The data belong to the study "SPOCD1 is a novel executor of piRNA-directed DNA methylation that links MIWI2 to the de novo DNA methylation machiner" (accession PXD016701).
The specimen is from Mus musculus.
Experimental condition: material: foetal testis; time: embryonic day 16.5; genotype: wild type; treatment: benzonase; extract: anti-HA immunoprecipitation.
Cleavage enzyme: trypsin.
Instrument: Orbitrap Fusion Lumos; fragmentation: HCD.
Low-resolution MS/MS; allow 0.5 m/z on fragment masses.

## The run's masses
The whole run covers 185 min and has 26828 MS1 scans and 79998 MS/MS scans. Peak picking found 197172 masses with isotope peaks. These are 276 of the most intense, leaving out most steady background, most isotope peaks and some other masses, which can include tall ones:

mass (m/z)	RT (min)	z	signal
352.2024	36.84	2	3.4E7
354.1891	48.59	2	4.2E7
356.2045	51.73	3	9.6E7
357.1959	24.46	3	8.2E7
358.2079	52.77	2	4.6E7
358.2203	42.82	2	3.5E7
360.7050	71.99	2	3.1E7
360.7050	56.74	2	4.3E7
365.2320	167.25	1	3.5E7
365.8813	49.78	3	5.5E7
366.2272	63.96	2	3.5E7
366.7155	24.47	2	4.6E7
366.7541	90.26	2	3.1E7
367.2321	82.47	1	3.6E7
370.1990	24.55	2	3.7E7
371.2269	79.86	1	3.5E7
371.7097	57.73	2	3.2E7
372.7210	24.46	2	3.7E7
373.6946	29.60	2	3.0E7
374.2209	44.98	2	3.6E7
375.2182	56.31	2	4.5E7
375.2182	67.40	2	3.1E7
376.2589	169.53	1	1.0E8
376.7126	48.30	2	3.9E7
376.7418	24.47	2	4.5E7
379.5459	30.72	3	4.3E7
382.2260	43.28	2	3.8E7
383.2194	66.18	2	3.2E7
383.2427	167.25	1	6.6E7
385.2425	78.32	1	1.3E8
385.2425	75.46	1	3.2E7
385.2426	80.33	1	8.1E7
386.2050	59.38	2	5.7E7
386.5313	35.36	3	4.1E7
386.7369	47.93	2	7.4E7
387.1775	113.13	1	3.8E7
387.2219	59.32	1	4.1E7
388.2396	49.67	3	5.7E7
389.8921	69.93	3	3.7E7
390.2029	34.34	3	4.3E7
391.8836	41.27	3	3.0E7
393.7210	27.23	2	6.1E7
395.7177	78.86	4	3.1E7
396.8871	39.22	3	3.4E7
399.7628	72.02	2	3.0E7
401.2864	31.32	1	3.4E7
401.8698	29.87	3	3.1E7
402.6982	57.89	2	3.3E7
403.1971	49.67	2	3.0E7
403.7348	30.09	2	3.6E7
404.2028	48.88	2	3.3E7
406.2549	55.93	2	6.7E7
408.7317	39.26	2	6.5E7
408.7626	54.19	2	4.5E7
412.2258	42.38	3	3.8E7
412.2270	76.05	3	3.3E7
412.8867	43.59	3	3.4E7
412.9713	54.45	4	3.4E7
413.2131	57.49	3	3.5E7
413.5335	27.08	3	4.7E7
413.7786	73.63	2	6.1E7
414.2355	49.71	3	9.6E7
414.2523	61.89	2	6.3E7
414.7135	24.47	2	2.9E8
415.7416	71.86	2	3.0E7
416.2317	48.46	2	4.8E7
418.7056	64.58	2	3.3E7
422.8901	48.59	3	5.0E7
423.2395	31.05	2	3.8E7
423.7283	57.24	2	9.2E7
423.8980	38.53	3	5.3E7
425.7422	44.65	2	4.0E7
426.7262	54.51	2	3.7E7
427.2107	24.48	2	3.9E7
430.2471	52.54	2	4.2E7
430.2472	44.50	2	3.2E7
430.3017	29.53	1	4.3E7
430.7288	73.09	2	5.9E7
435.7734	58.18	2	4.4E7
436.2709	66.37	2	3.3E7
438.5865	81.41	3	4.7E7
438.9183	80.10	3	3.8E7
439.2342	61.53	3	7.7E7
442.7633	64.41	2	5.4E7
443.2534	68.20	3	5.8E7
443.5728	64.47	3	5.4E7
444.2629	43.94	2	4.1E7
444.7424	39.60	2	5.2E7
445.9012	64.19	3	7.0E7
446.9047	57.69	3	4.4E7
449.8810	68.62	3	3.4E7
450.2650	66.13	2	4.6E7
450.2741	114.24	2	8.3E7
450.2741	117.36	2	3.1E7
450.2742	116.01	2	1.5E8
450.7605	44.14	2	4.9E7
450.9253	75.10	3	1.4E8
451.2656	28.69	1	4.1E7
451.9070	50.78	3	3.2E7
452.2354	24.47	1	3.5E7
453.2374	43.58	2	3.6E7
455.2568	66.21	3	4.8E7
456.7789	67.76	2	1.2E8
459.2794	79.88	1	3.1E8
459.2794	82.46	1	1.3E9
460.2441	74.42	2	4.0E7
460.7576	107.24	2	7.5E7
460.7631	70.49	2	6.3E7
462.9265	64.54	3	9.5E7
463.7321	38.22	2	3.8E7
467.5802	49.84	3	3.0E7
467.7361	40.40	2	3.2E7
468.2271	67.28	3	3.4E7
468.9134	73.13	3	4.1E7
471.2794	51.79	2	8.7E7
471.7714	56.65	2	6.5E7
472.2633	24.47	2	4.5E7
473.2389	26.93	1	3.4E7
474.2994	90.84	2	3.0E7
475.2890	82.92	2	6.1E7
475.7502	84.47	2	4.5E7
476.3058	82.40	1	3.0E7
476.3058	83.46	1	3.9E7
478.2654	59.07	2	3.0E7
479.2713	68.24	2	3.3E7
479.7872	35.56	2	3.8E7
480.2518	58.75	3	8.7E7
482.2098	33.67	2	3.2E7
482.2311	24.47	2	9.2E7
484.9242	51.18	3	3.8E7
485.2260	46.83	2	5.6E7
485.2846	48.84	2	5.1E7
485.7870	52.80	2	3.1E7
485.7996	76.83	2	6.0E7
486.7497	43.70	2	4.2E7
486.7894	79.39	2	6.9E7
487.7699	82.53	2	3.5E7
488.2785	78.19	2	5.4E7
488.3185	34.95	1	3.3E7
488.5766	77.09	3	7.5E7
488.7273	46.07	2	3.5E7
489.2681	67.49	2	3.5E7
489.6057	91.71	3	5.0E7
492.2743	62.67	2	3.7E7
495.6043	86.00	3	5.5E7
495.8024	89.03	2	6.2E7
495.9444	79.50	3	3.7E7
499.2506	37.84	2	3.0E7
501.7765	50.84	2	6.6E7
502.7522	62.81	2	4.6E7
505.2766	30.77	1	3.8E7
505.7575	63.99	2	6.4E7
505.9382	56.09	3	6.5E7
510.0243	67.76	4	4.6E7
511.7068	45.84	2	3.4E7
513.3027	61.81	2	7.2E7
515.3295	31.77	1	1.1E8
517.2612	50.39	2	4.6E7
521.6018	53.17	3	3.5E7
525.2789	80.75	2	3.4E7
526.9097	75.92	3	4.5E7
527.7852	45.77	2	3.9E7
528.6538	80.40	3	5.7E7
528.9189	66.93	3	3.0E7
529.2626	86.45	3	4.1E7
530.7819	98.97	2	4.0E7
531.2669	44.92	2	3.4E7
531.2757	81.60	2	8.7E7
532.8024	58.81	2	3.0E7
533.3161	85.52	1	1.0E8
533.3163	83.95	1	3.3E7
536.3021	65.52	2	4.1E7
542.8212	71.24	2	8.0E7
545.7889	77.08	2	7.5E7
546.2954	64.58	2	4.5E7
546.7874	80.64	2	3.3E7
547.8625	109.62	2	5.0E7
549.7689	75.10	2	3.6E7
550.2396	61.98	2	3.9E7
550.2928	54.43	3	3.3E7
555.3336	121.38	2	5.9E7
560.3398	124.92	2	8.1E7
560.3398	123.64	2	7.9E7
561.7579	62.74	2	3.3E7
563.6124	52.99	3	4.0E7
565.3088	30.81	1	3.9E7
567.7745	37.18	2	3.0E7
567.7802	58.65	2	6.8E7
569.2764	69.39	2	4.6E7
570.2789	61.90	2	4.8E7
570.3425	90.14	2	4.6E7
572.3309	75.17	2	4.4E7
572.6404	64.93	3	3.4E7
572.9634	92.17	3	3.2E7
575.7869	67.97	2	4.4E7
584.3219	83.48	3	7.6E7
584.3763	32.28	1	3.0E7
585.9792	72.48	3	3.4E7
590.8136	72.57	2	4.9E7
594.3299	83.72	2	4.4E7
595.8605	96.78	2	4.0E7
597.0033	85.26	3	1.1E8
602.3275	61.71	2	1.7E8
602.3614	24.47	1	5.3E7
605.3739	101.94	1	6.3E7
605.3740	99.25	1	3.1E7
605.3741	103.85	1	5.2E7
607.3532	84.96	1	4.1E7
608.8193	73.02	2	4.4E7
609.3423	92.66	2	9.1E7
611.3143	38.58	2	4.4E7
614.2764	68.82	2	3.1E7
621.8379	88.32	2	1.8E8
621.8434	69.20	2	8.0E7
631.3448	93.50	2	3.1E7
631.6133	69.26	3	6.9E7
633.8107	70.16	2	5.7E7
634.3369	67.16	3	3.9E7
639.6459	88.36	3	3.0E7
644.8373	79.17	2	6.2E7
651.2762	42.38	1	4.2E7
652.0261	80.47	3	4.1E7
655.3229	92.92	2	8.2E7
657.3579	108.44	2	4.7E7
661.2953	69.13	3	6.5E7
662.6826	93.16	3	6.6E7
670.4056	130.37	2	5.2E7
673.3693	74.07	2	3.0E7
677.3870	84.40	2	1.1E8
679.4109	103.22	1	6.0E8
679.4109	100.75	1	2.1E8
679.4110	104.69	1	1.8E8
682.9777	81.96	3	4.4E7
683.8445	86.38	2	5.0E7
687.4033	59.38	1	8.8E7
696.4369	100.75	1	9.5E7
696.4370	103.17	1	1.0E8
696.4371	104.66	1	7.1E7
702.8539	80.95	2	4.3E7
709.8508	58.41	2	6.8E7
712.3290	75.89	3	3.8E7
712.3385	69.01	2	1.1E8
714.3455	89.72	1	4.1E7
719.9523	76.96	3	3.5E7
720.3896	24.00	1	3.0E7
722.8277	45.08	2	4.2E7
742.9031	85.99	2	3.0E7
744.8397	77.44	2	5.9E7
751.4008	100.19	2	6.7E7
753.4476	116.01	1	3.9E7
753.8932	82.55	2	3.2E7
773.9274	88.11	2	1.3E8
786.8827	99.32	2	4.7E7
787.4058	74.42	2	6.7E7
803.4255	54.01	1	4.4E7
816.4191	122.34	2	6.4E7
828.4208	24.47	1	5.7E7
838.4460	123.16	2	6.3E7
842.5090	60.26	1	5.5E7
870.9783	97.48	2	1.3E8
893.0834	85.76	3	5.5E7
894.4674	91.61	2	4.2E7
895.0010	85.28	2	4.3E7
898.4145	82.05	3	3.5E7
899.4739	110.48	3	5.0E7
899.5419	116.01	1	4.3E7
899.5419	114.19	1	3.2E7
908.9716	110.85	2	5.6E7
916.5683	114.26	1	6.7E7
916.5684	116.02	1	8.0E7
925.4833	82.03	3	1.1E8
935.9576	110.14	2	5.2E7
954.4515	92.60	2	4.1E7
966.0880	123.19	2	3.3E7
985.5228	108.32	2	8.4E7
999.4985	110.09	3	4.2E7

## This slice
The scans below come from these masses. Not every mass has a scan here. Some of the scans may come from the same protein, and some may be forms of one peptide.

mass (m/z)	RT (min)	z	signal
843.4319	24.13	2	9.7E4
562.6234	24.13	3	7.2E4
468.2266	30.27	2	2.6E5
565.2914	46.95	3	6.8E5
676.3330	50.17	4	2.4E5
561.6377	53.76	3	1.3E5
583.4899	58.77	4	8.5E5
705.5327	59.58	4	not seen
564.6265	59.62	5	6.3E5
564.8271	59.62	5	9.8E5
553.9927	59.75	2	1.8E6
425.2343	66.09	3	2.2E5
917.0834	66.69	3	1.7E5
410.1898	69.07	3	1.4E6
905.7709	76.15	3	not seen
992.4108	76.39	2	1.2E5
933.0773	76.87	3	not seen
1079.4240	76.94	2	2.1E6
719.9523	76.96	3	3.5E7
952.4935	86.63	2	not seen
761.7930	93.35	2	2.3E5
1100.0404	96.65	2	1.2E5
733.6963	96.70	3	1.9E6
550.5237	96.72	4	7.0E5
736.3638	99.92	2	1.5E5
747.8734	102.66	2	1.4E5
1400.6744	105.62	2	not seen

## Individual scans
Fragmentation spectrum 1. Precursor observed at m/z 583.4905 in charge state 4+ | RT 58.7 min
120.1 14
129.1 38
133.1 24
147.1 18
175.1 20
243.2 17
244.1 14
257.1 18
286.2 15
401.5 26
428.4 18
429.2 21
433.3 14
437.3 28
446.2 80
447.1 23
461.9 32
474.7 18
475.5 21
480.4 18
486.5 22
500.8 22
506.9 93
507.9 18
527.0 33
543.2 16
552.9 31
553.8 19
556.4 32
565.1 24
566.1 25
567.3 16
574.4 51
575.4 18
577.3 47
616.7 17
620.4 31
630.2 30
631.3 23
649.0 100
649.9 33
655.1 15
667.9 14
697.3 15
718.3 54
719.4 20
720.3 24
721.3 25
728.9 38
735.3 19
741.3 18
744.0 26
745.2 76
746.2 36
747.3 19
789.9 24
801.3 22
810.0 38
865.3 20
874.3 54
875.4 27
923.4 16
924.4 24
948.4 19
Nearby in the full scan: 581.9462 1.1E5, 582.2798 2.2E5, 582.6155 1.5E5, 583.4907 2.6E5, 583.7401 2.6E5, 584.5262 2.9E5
Interpretation: REC(cam)PSDEC(cam)GAGVFM(ox)GSHFDR isolated at M+1 (99%)
From: Ubiquitin-ribosomal protein eS31 fusion protein (Rps27a, P62983)
Fragment assignments:
imm F	120.1
a(1)	129.1
y(1)	175.1
b(2)	286.2
b(3)-NH3	429.2
y(7) 2+ or y(12) 3+	433.3
y(3)	437.3
b(3)	446.2
b(3) isotope	447.1
y(13) 3+	486.5
y(8) 2+	506.9
b(4)	543.2
y(4)	574.4
y(4) isotope	575.4
y(11) 2+	620.4
b(5)	630.2
y(12) 2+	649.0
y(6)	718.3
y(6) isotope	719.4
y(13) 2+	728.9
b(6)	745.2
b(6) isotope	746.2
y(7)	865.3
b(7)	874.3
b(7) isotope	875.4

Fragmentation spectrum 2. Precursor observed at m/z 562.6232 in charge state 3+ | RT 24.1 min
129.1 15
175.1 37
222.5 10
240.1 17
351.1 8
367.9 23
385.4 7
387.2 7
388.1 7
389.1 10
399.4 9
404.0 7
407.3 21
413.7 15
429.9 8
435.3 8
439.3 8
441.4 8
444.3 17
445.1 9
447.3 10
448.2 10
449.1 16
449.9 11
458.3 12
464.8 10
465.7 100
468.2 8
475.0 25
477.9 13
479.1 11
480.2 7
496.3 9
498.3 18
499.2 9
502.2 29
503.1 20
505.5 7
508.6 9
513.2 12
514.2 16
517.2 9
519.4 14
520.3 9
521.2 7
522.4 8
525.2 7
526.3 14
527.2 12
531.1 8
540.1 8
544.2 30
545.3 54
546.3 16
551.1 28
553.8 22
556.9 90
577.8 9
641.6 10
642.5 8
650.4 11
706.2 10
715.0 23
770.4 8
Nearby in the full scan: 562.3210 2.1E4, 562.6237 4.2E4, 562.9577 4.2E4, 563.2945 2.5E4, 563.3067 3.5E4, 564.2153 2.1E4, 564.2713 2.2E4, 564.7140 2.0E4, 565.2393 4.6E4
Interpretation: EKEQQQQQQQQKK (99%)
From: ATP-binding cassette sub-family F member 1 (Abcf1, Q6P542)
Fragment assignments:
b(2)-H2O	240.1
b(3)	387.2
y(7) 2+	458.3
y(8) 2+	522.4
precursor-H2O 3+	556.9
y(10) 2+	650.4
y(11) 2+	715.0

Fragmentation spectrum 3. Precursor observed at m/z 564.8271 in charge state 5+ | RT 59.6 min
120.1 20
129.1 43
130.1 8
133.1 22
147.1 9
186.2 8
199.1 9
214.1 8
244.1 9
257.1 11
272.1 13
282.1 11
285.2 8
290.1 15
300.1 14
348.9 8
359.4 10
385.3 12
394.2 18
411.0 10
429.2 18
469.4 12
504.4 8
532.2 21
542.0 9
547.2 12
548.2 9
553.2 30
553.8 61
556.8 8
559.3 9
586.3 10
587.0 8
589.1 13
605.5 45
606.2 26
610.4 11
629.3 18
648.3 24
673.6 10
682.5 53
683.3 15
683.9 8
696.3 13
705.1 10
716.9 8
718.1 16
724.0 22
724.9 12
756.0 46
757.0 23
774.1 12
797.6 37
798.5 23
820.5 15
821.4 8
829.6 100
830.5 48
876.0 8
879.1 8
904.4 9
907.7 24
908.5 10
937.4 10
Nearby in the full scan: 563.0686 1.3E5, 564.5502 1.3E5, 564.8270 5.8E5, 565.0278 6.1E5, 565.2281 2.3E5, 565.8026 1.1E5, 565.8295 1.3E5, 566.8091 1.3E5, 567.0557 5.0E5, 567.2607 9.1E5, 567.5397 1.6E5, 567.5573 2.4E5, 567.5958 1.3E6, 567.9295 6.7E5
Interpretation: EC(cam)PSDEC(cam)GAGVFM(ox)GSHFDRHYC(cam)GK isolated at M+1 (99%)
From: Ubiquitin-ribosomal protein eS31 fusion protein (Rps27a, P62983)
Fragment assignments:
imm F	120.1
y(1)-H2O	129.1
y(1)	147.1
y(2)-H2O	186.2
b(2)-H2O	272.1
b(2)	290.1
y(6) 2+	411.0
y(8) 2+	542.0
b(5)	589.1
y(15) 3+	605.5
y(9) 2+	610.4
y(17) 3+	648.3
y(11) 2+	682.5
b(6)	718.1
y(12) 2+	756.0
y(6) or y(13)-H2O 2+	820.5
y(13) 2+	829.6
y(14) 2+	879.1
y(15) 2+	907.7

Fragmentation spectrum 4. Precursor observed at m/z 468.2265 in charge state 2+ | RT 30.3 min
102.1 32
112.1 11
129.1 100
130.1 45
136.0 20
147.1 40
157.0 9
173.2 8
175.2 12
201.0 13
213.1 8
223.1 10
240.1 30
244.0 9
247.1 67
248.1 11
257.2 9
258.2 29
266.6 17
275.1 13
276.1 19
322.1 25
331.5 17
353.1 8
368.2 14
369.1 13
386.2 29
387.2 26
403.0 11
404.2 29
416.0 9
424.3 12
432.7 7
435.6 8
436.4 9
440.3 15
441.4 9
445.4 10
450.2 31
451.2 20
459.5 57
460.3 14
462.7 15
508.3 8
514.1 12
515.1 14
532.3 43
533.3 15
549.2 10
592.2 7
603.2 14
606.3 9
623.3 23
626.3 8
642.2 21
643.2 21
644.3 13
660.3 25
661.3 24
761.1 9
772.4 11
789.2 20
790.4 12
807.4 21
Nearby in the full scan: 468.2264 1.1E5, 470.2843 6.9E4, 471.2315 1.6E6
Interpretation: (pyro)-QYEKQEK (99%)
From: ATP-binding cassette sub-family F member 1 (Abcf1, Q6P542)
Fragment assignments:
b(1)	112.1
y(1)-H2O	129.1
imm Y	136.0
y(1)	147.1
a(2)	247.1
b(2)	275.1
y(2)	276.1
y(3)-H2O or b(3)-H2O	386.2
y(3) or b(3)	404.2
precursor-H2O 2+	459.5
y(4) or b(4)	532.3
b(5)-H2O	642.2
b(5)	660.3
y(6)-NH3	807.4

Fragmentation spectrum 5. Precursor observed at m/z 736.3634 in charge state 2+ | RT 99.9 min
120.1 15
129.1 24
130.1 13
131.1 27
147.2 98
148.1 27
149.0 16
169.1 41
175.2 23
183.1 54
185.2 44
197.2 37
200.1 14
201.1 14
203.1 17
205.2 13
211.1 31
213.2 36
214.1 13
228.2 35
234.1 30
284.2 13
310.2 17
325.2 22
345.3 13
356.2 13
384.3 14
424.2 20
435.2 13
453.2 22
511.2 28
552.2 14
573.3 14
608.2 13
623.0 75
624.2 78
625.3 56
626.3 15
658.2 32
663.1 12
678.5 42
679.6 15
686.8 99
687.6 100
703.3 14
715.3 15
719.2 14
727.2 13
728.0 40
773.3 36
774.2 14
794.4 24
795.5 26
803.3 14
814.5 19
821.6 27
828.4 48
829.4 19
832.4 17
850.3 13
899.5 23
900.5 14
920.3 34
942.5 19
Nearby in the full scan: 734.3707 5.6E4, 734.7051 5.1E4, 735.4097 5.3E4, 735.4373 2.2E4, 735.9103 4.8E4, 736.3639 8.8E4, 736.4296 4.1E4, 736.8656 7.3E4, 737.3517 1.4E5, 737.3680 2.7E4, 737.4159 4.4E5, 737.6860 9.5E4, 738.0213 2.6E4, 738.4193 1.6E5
Interpretation: VPLNQFDFSW(kyn)SK (90%)
From: ATP-dependent RNA helicase DDX18 (Ddx18, Q8K363)
Fragment assignments:
imm F	120.1
y(1)-H2O	129.1
y(1)	147.2
a(2)	169.1
b(2)	197.2
y(2)	234.1
b(3)	310.2
b(4) or y(3)	424.2
y(4)	511.2
b(5)	552.2
y(5)	658.2
y(11) 2+	686.8
precursor-H2O 2+	727.2
y(6)	773.3
y(6) isotope	774.2
b(7)	814.5
y(7)	920.3

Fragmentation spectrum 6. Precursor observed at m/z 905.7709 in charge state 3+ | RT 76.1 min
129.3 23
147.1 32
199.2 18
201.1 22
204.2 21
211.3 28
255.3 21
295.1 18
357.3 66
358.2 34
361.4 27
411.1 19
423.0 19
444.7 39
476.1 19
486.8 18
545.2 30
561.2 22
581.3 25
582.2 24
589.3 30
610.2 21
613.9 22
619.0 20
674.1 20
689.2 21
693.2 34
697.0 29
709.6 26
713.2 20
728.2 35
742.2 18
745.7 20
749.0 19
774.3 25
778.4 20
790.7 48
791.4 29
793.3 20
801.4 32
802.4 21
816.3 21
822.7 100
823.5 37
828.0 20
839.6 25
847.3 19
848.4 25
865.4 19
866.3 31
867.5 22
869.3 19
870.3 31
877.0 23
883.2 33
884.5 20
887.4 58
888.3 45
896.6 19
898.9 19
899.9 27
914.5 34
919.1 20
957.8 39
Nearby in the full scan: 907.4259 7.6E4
Interpretation: LPNTYPNSPSPGPGGLGGSVHYATM(ox)AR isolated at M+1 (90%)
From: Dedicator of cytokinesis protein 7 (Dock7, Q8R1A4)
Fragment assignments:
b(2)	211.3
y(4)-H2O	476.1
b(5)	589.3
y(19) 3+	610.2
y(14) 2+	697.0
y(6)	728.2
y(15) 2+	745.7
y(16) 2+	774.3
y(17) 2+	822.7
y(7)-H2O	847.3
y(7)-NH3	848.4
y(7)	865.4
y(18) 2+	866.3
b(8)	887.4
y(19) 2+	914.5
y(20) 2+	957.8

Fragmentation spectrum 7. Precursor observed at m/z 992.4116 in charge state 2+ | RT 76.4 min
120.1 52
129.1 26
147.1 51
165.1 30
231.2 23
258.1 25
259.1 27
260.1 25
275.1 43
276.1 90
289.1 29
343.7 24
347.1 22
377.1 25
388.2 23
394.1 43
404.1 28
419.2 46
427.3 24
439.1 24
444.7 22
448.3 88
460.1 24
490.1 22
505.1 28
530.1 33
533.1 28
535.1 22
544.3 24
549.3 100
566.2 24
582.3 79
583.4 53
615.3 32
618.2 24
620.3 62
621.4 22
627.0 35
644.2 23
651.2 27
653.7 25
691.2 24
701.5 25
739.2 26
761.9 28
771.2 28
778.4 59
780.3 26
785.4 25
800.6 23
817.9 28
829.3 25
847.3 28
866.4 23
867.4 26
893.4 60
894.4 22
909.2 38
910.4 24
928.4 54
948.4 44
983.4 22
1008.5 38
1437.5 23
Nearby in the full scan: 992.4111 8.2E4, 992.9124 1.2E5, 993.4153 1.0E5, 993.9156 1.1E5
Interpretation: GSNC(cam)QGGWEDDSAATGMIK (99%)
From: Trinucleotide repeat-containing gene 6A protein (Tnrc6a, Q3UHK8)
Fragment assignments:
y(1)-H2O	129.1
y(1)	147.1
a(3)	231.2
b(3)	259.1
b(4)	419.2
y(4)	448.3
b(5)-NH3	530.1
y(5)	549.3
y(6)	620.3
y(6) isotope	621.4
b(7)-NH3	644.2
y(7) or y(13) 2+	691.2
y(8)	778.4
b(8)-H2O	829.3
b(8)	847.3
y(9)	893.4
y(9) isotope	894.4
precursor-H2O 2+	983.4
y(10)	1008.5
y(14)	1437.5

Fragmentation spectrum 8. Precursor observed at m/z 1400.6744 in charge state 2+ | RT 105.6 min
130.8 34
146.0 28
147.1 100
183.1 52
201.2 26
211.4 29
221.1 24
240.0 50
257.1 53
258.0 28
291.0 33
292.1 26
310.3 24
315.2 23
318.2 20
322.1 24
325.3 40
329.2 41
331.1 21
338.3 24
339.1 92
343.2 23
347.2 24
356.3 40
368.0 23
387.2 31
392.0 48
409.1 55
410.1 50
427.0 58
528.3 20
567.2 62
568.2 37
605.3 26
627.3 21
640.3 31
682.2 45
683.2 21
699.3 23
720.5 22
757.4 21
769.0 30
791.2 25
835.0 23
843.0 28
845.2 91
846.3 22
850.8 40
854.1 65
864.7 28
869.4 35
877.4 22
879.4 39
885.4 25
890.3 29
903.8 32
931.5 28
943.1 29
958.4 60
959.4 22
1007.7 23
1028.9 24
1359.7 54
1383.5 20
Interpretation: QQVAPM(ox)DDETGKELVLALYDYQEK isolated at M+1 (90%)
From: Spectrin alpha chain, non-erythrocytic 1 (Sptan1, P16546)
Fragment assignments:
y(1)	147.1
b(2)-NH3	240.0
b(2)	257.1
b(3)-NH3	339.1
b(4)-H2O	409.1
y(4)	567.2
y(5)	682.2
y(5) isotope	683.2
y(14) 2+	835.0
y(6)	845.2
y(6) isotope	846.3
y(15) 2+	885.4
y(7)	958.4
y(7) isotope	959.4
y(17) 2+	1007.7

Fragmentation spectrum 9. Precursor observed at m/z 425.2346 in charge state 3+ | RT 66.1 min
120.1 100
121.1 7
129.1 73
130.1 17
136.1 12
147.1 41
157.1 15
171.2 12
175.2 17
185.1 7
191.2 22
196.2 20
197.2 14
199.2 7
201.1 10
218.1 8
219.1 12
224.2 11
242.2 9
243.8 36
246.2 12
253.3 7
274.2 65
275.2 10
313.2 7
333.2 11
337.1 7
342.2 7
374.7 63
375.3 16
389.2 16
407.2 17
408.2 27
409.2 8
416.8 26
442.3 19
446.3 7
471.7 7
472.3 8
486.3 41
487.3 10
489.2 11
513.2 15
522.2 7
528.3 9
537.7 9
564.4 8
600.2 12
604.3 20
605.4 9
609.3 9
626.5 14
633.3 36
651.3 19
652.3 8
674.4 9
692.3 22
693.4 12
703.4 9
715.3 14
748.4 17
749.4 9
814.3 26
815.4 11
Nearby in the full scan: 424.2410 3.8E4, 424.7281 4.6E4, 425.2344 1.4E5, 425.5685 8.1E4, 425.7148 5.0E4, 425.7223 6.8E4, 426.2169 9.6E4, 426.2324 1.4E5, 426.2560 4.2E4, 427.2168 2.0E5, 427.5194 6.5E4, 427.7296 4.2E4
Interpretation: FALKVDNPDVR (99%)
From: Hepatoma-derived growth factor-related protein 2 (Hdgfl2, Q3UMU9)
Fragment assignments:
imm F	120.1
y(1)-H2O	157.1
y(1)	175.2
a(2)	191.2
b(2)-H2O	201.1
b(2)	219.1
y(4) 2+	243.8
y(2)	274.2
y(3)	389.2
b(4)-H2O	442.3
y(8) 2+	471.7
y(4)	486.3
y(4) isotope	487.3
y(9) 2+	528.3
y(5)	600.2
b(6)	674.4
y(6)	715.3
y(7)	814.3
y(7) isotope	815.4

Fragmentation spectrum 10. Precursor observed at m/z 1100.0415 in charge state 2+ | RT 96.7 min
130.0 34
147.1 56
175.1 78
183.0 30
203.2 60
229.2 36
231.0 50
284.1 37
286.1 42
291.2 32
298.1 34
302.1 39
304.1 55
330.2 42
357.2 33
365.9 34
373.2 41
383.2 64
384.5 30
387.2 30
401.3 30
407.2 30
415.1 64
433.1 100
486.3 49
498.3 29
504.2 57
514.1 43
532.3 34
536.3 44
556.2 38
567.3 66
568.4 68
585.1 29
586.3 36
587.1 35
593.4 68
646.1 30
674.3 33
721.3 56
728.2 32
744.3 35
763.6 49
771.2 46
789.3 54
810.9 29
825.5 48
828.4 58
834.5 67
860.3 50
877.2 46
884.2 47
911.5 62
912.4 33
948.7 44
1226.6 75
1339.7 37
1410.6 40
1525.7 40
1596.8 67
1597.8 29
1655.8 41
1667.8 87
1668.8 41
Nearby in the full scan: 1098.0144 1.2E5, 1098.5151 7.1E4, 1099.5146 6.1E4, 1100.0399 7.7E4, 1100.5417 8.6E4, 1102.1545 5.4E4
Interpretation: MATEVAADALGEEW(kyn)KGYVVR (90%)
From: Small ribosomal subunit protein eS6 (Rps6, P62754)
Fragment assignments:
y(1) or a(2)	175.1
b(3)-H2O	286.1
b(3)	304.1
y(3)	373.2
b(4)-H2O	415.1
b(4)	433.1
a(5)	504.2
b(5)	532.3
y(4)	536.3
b(6)-H2O	585.1
y(5)	593.4
a(7)	646.1
b(7)	674.3
y(6)	721.3
y(13) 2+	763.6
b(8)	789.3
y(15) 2+	834.5
b(9)	860.3
y(7)	911.5
y(7) isotope	912.4
y(17) 2+	948.7
y(10)	1226.6
y(11)	1339.7
y(12)	1410.6
y(13)	1525.7
y(14)	1596.8
y(14) isotope	1597.8
y(15)	1667.8
y(15) isotope	1668.8

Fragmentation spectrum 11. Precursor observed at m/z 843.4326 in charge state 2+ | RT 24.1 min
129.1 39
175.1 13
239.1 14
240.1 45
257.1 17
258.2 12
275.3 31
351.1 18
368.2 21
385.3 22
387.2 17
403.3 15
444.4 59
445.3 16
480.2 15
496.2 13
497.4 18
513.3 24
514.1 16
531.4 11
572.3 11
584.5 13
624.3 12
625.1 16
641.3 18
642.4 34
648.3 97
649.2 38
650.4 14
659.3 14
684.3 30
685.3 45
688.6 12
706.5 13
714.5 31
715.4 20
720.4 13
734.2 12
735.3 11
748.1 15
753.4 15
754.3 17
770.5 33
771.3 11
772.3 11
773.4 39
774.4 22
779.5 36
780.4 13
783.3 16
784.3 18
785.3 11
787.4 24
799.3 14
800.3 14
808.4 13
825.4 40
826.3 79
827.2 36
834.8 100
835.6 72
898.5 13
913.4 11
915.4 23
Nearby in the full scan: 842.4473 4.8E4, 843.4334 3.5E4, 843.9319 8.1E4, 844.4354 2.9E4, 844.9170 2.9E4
Interpretation: EKEQQQQQQQQKK (98%)
From: ATP-binding cassette sub-family F member 1 (Abcf1, Q6P542)
Fragment assignments:
y(1)-H2O	129.1
b(2)-H2O	240.1
y(2)-H2O	257.1
y(2)	275.3
y(3)-H2O	385.3
b(3)	387.2
y(3)	403.3
b(4)-H2O	497.4
y(4)-H2O	513.3
y(4)	531.4
y(5)-H2O	641.3
b(10) 2+ or y(5)-NH3	642.4
y(5)	659.3
b(6)-H2O	753.4
b(6)-NH3	754.3
y(6)	787.4
precursor-H2O 2+	834.8
y(7)-NH3	898.5
y(7)	915.4

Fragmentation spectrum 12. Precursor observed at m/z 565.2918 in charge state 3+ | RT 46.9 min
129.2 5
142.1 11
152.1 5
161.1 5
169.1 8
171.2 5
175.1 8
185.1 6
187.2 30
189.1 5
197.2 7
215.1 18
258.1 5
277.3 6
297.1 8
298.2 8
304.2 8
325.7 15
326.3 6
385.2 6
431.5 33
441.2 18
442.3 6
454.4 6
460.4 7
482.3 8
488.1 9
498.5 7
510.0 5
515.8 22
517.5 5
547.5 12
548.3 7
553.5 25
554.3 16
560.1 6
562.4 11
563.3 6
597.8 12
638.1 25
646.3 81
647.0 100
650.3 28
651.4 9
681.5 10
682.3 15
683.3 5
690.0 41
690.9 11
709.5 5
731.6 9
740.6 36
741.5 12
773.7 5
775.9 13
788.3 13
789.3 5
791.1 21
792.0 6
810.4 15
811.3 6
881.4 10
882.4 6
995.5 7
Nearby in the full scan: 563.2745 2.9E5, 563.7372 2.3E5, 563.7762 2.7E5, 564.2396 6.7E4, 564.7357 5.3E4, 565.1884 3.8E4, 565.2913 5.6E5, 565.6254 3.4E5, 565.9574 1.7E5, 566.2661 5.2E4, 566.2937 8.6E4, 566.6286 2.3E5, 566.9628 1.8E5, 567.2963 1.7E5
Interpretation: LTTSPAQNAQQLHER (99%)
From: Engulfment and cell motility protein 1 (Elmo1, Q8BPU7)
Fragment assignments:
y(1)	175.1
a(2)	187.2
b(2)-H2O	197.2
b(2)	215.1
b(3)-H2O	298.2
y(2)	304.2
b(4)-H2O	385.2
y(11) 3+	431.5
y(3)	441.2
y(3) isotope	442.3
b(5)-H2O	482.3
y(4)	554.3
y(9) 2+	562.4
y(10) 2+	597.8
y(11) 2+	646.3
y(5)	682.3
y(5) isotope	683.3
y(12) 2+	690.0
y(13) 2+	740.6
y(14) 2+	791.1
y(6)	810.4
y(6) isotope	811.3
y(7)	881.4
y(7) isotope	882.4
y(8)	995.5

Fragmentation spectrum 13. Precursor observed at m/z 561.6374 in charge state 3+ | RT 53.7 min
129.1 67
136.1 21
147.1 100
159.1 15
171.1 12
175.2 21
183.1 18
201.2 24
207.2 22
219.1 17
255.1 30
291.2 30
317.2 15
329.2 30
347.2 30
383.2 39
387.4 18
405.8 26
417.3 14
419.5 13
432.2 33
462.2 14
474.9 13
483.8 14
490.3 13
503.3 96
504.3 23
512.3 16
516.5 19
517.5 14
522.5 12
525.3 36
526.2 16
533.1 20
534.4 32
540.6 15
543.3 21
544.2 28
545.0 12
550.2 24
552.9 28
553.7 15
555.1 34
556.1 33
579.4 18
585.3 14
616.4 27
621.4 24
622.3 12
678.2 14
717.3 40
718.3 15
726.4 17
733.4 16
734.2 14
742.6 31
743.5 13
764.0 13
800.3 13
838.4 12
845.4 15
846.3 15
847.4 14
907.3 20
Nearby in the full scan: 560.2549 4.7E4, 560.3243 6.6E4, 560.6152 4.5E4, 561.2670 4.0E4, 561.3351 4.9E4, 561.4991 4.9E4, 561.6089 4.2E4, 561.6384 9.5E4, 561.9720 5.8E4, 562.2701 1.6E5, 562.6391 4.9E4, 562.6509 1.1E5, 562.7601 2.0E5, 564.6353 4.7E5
Interpretation: AKEIHC(cam)VQTIASVAR (99%)
From: GATOR2 complex protein WDR24 (Wdr24, Q8CFJ9)
Fragment assignments:
y(1)	175.2
b(2)-NH3	183.1
b(3)	329.2
y(4)	432.2
b(8) 2+	483.8
y(5)	503.3
y(5) isotope	504.3
b(9)-H2O 2+	525.3
b(9) 2+	534.4
y(10) 2+	552.9
y(6)	616.4
y(11) 2+	621.4
y(12) 2+	678.2
y(7)	717.3
y(7) isotope	718.3
y(13) 2+	742.6
b(7)	838.4
y(8)	845.4

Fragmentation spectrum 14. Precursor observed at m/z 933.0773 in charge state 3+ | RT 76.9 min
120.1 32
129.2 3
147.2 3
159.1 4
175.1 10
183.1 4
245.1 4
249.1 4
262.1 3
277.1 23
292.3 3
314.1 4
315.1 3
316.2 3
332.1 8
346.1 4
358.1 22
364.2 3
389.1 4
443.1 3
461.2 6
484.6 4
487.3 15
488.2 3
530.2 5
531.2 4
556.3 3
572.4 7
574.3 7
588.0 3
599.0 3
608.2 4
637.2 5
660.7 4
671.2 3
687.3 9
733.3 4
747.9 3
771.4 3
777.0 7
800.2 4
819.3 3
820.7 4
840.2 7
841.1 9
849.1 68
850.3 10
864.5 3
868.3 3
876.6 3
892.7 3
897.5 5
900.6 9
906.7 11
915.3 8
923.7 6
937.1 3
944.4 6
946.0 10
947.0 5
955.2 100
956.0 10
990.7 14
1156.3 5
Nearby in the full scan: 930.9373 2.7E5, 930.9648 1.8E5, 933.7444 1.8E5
Interpretation: (pyro)-QVFESDEAPDGSSYQDEQDDLKRR (99%)
From: Dedicator of cytokinesis protein 7 (Dock7, Q8R1A4)
Fragment assignments:
imm F	120.1
y(1)	175.1
a(2)	183.1
b(3)	358.1
b(4)	487.3
b(4) isotope	488.2
b(5)-H2O	556.3
y(4)	572.4
b(5)	574.3
y(5)	687.3
y(12) 2+	777.0
y(14) 2+	849.1
y(15) 2+	906.7
y(16)-H2O 2+	946.0
y(16) 2+	955.2
y(17) 2+	990.7

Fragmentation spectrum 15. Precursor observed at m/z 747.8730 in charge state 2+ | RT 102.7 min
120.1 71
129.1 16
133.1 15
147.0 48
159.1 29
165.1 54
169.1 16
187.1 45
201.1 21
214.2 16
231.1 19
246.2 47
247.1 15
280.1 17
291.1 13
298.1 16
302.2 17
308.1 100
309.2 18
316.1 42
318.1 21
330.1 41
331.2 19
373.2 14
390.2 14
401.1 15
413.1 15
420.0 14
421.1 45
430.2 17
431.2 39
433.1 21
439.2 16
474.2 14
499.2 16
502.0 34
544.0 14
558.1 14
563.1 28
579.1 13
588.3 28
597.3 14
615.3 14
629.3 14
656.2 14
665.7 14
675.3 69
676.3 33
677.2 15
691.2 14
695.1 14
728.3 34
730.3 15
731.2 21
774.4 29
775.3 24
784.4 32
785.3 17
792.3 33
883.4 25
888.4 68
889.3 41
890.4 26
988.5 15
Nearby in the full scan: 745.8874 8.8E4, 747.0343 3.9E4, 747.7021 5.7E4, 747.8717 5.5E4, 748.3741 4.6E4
Interpretation: FC(cam)LWNVSNEVVK (99%)
From: GATOR2 complex protein WDR24 (Wdr24, Q8CFJ9)
Fragment assignments:
y(1)-H2O	129.1
y(1)	147.0
imm W	159.1
y(2)	246.2
a(2)	280.1
b(2)	308.1
b(3)	421.1
y(4)	474.2
y(5)	588.3
y(6)	675.3
y(6) isotope	676.3
y(7)	774.4
y(8)	888.4
y(8) isotope	889.3

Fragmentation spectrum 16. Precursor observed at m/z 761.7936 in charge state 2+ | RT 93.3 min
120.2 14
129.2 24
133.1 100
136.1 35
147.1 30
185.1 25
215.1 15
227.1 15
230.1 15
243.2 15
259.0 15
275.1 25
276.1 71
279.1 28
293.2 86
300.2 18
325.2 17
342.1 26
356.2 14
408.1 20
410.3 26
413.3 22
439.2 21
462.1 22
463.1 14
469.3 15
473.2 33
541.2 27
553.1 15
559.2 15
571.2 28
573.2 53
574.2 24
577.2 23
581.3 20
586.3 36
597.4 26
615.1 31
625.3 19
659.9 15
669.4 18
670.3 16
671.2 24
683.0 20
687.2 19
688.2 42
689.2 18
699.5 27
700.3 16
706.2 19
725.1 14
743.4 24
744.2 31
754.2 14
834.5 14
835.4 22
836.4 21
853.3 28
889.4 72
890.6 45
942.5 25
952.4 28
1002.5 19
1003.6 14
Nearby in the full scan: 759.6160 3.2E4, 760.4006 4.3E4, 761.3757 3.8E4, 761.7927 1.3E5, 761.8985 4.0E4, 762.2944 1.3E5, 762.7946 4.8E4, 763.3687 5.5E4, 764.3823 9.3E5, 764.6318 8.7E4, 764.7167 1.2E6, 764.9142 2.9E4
Interpretation: EPSNYDFVYDC(cam)N (99%)
From: Engulfment and cell motility protein 1 (Elmo1, Q8BPU7)
Fragment assignments:
imm F	120.2
y(1)	133.1
imm Y	136.1
b(2)	227.1
y(2)-H2O	275.1
y(2)-NH3	276.1
y(2)	293.2
y(3)	408.1
b(4)-H2O	410.3
y(4)	571.2
b(5)-H2O	573.2
y(5)	670.3
b(6)	706.2
b(7)-H2O	835.4
b(7)	853.3
b(8)	952.4

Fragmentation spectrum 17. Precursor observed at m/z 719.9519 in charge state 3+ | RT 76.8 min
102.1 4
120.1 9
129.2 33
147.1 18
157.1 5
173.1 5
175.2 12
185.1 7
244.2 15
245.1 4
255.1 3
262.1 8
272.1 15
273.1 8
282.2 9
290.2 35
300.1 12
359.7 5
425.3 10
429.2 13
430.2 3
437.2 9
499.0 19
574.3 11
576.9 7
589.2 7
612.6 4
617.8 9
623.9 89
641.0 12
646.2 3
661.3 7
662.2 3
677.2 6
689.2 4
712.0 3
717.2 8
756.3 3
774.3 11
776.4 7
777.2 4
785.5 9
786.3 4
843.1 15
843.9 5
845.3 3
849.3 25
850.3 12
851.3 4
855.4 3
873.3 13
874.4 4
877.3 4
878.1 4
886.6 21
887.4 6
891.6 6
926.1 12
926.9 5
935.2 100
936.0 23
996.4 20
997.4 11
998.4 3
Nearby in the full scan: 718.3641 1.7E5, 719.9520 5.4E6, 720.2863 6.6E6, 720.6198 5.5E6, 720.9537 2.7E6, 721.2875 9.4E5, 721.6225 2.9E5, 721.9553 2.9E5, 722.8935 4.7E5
Interpretation: EC(cam)PSDEC(cam)GAGVFMGSHFDR (98%)
From: Ubiquitin-ribosomal protein eS31 fusion protein (Rps27a, P62983)
Fragment assignments:
a(1)	102.1
imm F	120.1
y(1)-H2O	157.1
y(1)	175.2
a(2)	262.1
b(2)-H2O or y(2)-H2O	272.1
y(2)	290.2
y(7) 2+	425.3
y(3)	437.2
y(8) 2+	499.0
y(4)	574.3
y(10) 2+	576.9
b(5)	589.2
y(17) 3+	623.9
y(12) 2+	641.0
y(5)	661.3
y(5) isotope	662.2
y(14) 2+	785.5
y(15) 2+	843.1
y(7)	849.3
y(16) 2+	886.6
b(17)-H2O 2+ or y(17)-H2O 2+	926.1
y(8)	996.4
y(8) isotope	997.4

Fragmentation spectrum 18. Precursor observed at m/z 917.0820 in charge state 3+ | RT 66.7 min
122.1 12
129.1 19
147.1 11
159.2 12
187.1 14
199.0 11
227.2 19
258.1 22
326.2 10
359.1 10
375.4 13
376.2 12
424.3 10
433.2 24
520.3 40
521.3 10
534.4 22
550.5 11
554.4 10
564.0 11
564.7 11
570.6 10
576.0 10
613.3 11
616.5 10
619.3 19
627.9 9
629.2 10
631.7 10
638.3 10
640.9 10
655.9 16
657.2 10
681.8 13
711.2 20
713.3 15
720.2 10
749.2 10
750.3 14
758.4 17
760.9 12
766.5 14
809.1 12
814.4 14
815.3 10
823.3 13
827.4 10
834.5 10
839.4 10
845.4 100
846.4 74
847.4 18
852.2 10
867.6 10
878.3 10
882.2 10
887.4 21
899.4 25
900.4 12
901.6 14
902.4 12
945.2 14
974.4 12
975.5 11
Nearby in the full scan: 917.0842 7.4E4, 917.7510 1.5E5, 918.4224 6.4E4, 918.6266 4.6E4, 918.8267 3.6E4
Interpretation: VSGSSTHGTWGSLQETC(cam)EPEVSGTQK (99%)
From: Trinucleotide repeat-containing gene 6A protein (Tnrc6a, Q3UHK8)
Fragment assignments:
y(1)-H2O	129.1
y(1)	147.1
b(2)	187.1
y(4)	433.2
y(5)	520.3
y(5) isotope	521.3
y(6)	619.3
b(7)-H2O	638.3
b(8)	713.3
b(9)	814.4
y(8)-H2O	827.4
y(8)	845.4
y(9)	974.4

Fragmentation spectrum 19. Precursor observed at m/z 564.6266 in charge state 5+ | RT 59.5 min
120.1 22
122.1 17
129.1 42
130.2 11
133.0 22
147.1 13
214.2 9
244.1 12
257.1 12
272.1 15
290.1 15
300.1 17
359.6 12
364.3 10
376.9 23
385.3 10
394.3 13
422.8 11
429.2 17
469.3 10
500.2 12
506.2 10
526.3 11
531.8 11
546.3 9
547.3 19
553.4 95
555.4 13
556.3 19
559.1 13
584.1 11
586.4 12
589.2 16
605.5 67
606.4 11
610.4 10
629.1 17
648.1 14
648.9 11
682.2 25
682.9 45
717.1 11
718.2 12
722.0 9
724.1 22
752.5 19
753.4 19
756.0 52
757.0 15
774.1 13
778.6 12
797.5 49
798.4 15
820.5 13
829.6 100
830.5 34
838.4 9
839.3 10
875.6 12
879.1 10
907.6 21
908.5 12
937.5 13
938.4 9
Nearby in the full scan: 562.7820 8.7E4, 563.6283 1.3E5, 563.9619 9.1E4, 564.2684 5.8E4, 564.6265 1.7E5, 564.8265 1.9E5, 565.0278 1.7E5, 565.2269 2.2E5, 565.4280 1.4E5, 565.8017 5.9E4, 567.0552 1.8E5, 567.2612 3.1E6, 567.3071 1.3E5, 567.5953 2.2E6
Compared with scan 17, the neutral mass is about 661.26 Da heavier. Shared peaks include that scan's b(5). Shifted by that mass, divided by the ion's charge: that scan's y(7) 2+ to 756.0 (y(12) 2+ here), y(8) 2+ to 829.6 (y(13) 2+ here), y(10) 2+ to 907.6 (y(15) 2+ here).
Interpretation: EC(cam)PSDEC(cam)GAGVFM(ox)GSHFDRHYC(cam)GK (99%)
From: Ubiquitin-ribosomal protein eS31 fusion protein (Rps27a, P62983)
Fragment assignments:
imm F	120.1
y(1)-H2O	129.1
y(1)	147.1
b(2)-H2O	272.1
b(2)	290.1
y(3)	364.3
y(13) 3+	553.4
b(5)	589.2
y(15) 3+	605.5
y(9) 2+	610.4
b(6)	718.2
y(12) 2+	756.0
y(6) or y(13)-H2O 2+	820.5
y(13) 2+	829.6
y(14) 2+	879.1
y(15) 2+	907.6

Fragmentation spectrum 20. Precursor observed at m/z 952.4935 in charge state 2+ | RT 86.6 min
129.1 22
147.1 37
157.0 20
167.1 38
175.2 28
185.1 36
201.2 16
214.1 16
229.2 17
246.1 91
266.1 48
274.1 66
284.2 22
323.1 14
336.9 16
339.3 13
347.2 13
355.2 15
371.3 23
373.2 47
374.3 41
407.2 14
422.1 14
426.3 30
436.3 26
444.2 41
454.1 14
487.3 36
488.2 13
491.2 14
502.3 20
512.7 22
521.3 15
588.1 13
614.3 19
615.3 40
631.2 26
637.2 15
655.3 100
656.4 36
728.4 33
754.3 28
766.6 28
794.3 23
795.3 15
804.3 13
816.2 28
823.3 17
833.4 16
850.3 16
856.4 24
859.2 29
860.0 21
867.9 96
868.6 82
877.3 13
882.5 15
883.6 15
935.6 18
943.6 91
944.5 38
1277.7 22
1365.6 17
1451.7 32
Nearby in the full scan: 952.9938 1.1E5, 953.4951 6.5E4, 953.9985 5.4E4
Interpretation: C(cam)LVEEYVEKVPNPSLK (99%)
From: Mapk-regulated corepressor-interacting protein 1 (Mcrip1, Q3UGS4)
Fragment assignments:
y(1)-H2O	129.1
y(1)	147.1
a(2)	246.1
b(2)	274.1
y(3)	347.2
b(3)-H2O	355.2
b(3)	373.2
y(4)-H2O	426.3
y(4)	444.2
b(4)	502.3
b(5)	631.2
y(6)	655.3
y(6) isotope	656.4
y(7)	754.3
y(13) 2+	766.6
b(6)	794.3
b(6) isotope	795.3
y(8)	882.5
precursor-H2O 2+	943.6

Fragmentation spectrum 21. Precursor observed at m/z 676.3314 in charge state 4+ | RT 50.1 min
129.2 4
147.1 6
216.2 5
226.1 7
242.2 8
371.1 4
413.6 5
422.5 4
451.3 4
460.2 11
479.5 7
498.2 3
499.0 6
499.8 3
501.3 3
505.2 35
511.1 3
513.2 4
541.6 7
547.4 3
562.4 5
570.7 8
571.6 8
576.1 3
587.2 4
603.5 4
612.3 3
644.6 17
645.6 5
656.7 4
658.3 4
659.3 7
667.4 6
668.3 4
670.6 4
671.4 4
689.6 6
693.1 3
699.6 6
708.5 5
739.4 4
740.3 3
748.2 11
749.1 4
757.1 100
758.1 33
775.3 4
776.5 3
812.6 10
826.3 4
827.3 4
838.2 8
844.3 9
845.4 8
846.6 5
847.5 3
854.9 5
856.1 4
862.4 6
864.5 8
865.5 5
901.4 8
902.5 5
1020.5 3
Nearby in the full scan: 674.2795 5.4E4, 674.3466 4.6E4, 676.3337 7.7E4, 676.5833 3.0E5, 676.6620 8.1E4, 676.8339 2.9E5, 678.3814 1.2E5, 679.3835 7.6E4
Interpretation: LQETSDTSLSQPQN(deam)GDVPKETGKGGK (55%); alternatively another sequence or form (45%)
From: ATP-dependent RNA helicase DDX18 (Ddx18, Q8K363), if the peptide is right
Fragment assignments:
y(1)	147.1
b(2)	242.2
b(3)	371.1
y(15) 3+	505.2
y(6)	547.4
y(13) 2+	644.6
y(7)-H2O	658.3
y(15)-H2O 2+	748.2
y(15) 2+	757.1
b(7)	775.3
b(8)-H2O	844.3
b(8)	862.4
y(17) 2+	864.5

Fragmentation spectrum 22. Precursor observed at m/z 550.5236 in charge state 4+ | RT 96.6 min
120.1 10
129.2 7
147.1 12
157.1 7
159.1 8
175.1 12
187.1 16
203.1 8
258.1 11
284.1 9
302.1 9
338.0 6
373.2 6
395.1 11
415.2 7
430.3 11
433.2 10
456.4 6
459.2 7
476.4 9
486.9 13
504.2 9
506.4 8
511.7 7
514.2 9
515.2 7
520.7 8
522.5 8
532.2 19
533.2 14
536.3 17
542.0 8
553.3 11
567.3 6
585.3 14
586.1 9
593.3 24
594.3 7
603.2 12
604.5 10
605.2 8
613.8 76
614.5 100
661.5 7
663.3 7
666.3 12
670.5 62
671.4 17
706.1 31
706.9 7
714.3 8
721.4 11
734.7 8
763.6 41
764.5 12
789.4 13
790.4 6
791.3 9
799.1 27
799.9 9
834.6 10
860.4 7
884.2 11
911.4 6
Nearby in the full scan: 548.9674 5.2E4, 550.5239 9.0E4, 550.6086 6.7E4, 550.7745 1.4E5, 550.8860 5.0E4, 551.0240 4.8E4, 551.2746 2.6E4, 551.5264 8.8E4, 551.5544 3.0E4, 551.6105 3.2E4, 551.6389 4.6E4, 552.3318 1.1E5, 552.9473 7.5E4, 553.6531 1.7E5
The same neutral mass as scan 10, in a different charge state and at about the same time. Recurring here: scan 10's b(9), y(3), y(4), y(5), y(6), y(7), y(13) 2+ and y(15) 2+.
Interpretation: MATEVAADALGEEW(kyn)KGYVVR (90%)
From: Small ribosomal subunit protein eS6 (Rps6, P62754)
Fragment assignments:
y(1)-H2O	157.1
y(1)	175.1
y(3) 2+	187.1
b(2)	203.1
y(3)	373.2
b(4)-H2O	415.2
b(4)	433.2
y(7) 2+	456.4
a(5)	504.2
b(5)-H2O	514.2
b(5)	532.2
y(4)	536.3
b(6)-H2O or y(9) 2+	585.3
y(5)	593.3
y(5) isotope	594.3
b(6)	603.2
y(10) 2+	613.8
y(11) 2+	670.5
y(12) 2+	706.1
y(6)	721.4
y(13) 2+	763.6
b(8)	789.4
b(8) isotope	790.4
y(14) 2+	799.1
y(15) 2+	834.6
b(9)	860.4
y(16) 2+	884.2
y(7)	911.4

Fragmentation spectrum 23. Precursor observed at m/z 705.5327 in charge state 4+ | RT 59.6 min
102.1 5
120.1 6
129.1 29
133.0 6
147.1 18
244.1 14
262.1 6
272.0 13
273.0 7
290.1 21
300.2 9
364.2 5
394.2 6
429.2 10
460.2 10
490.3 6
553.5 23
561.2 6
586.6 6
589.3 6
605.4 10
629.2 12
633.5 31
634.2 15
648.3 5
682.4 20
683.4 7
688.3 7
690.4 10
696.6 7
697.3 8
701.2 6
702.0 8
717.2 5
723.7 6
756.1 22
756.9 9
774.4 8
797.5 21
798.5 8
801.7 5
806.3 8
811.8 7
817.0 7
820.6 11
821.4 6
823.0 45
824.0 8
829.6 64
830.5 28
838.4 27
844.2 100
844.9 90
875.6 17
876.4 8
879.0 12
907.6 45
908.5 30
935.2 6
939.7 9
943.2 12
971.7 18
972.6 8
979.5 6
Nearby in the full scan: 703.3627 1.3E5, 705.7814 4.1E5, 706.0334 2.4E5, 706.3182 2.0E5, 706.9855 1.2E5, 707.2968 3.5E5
Same neutral mass as scan 19, in a different charge state and at about the same time. Shared peaks include that scan's y(1), y(3), y(12) 2+, y(13) 2+, y(13) 3+, y(14) 2+, y(15) 2+ and y(15) 3+.
Interpretation: EC(cam)PSDEC(cam)GAGVFM(ox)GSHFDRHYC(cam)GK (99%)
From: Ubiquitin-ribosomal protein eS31 fusion protein (Rps27a, P62983)
Fragment assignments:
a(1)	102.1
imm F	120.1
y(1)-H2O	129.1
y(1)	147.1
a(2)	262.1
b(2)-H2O	272.0
b(2)	290.1
y(3)	364.2
y(13) 3+	553.5
a(5)	561.2
b(5)	589.3
y(15) 3+	605.4
y(16) 3+	629.2
y(11) 2+	682.4
a(6)	690.4
y(12) 2+	756.1
y(6) or y(13)-H2O 2+	820.6
y(13) 2+	829.6
y(22) 3+	844.2
y(14) 2+	879.0
y(15) 2+	907.6
b(8)	935.2
y(16) 2+ or b(17) 2+	943.2
y(17) 2+	971.7

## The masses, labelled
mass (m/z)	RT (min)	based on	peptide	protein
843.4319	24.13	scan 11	EKEQQQQQQQQKK	Abcf1
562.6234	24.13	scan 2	EKEQQQQQQQQKK	Abcf1
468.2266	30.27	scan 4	(pyro)-QYEKQEK	Abcf1
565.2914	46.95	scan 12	LTTSPAQNAQQLHER	Elmo1
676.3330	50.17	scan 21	LQETSDTSLSQPQN(deam)GDVPKETGKGGK (uncertain)	Ddx18, if the peptide is right
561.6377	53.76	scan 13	AKEIHC(cam)VQTIASVAR	Wdr24
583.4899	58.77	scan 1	REC(cam)PSDEC(cam)GAGVFM(ox)GSHFDR isolated at M+1	Rps27a
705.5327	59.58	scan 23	EC(cam)PSDEC(cam)GAGVFM(ox)GSHFDRHYC(cam)GK	Rps27a
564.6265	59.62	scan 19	EC(cam)PSDEC(cam)GAGVFM(ox)GSHFDRHYC(cam)GK	Rps27a
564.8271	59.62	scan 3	EC(cam)PSDEC(cam)GAGVFM(ox)GSHFDRHYC(cam)GK isolated at M+1	Rps27a
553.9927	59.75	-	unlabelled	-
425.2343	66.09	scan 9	FALKVDNPDVR	Hdgfl2
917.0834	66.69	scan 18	VSGSSTHGTWGSLQETC(cam)EPEVSGTQK	Tnrc6a
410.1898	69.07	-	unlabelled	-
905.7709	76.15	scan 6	LPNTYPNSPSPGPGGLGGSVHYATM(ox)AR isolated at M+1	Dock7
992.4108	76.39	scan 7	GSNC(cam)QGGWEDDSAATGMIK	Tnrc6a
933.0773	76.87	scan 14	(pyro)-QVFESDEAPDGSSYQDEQDDLKRR	Dock7
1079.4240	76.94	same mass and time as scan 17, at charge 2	EC(cam)PSDEC(cam)GAGVFMGSHFDR	Rps27a
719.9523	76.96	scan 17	EC(cam)PSDEC(cam)GAGVFMGSHFDR	Rps27a
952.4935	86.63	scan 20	C(cam)LVEEYVEKVPNPSLK	Mcrip1
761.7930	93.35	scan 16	EPSNYDFVYDC(cam)N	Elmo1
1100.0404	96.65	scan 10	MATEVAADALGEEW(kyn)KGYVVR	Rps6
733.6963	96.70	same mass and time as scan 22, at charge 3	MATEVAADALGEEW(kyn)KGYVVR	Rps6
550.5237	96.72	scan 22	MATEVAADALGEEW(kyn)KGYVVR	Rps6
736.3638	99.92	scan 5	VPLNQFDFSW(kyn)SK	Ddx18
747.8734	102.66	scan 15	FC(cam)LWNVSNEVVK	Wdr24
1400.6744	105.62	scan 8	QQVAPM(ox)DDETGKELVLALYDYQEK isolated at M+1	Sptan1

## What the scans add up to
- Scans 1, 3, 17, 19 and 23: 3 peptides of Ubiquitin-ribosomal protein eS31 fusion protein (Rps27a, P62983). These scans cover residues 119-143 of its 156 residues.
- Scans 2, 4 and 11: 2 peptides of ATP-binding cassette sub-family F member 1 (Abcf1, Q6P542). These scans cover residues 61-73 and 542-548 of its 837 residues.
- Scans 6 and 14: 2 peptides of Dedicator of cytokinesis protein 7 (Dock7, Q8R1A4). These scans cover residues 156-179 and 855-881 of its 2130 residues.
- Scans 7 and 18: 2 peptides of Trinucleotide repeat-containing gene 6A protein (Tnrc6a, Q3UHK8). These scans cover residues 396-421 and 782-800 of its 1896 residues.
- Scans 12 and 16: 2 peptides of Engulfment and cell motility protein 1 (Elmo1, Q8BPU7). These scans cover residues 77-91 and 716-727 of its 727 residues.
- Scans 13 and 15: 2 peptides of GATOR2 complex protein WDR24 (Wdr24, Q8CFJ9). These scans cover residues 242-256 and 687-698 of its 790 residues.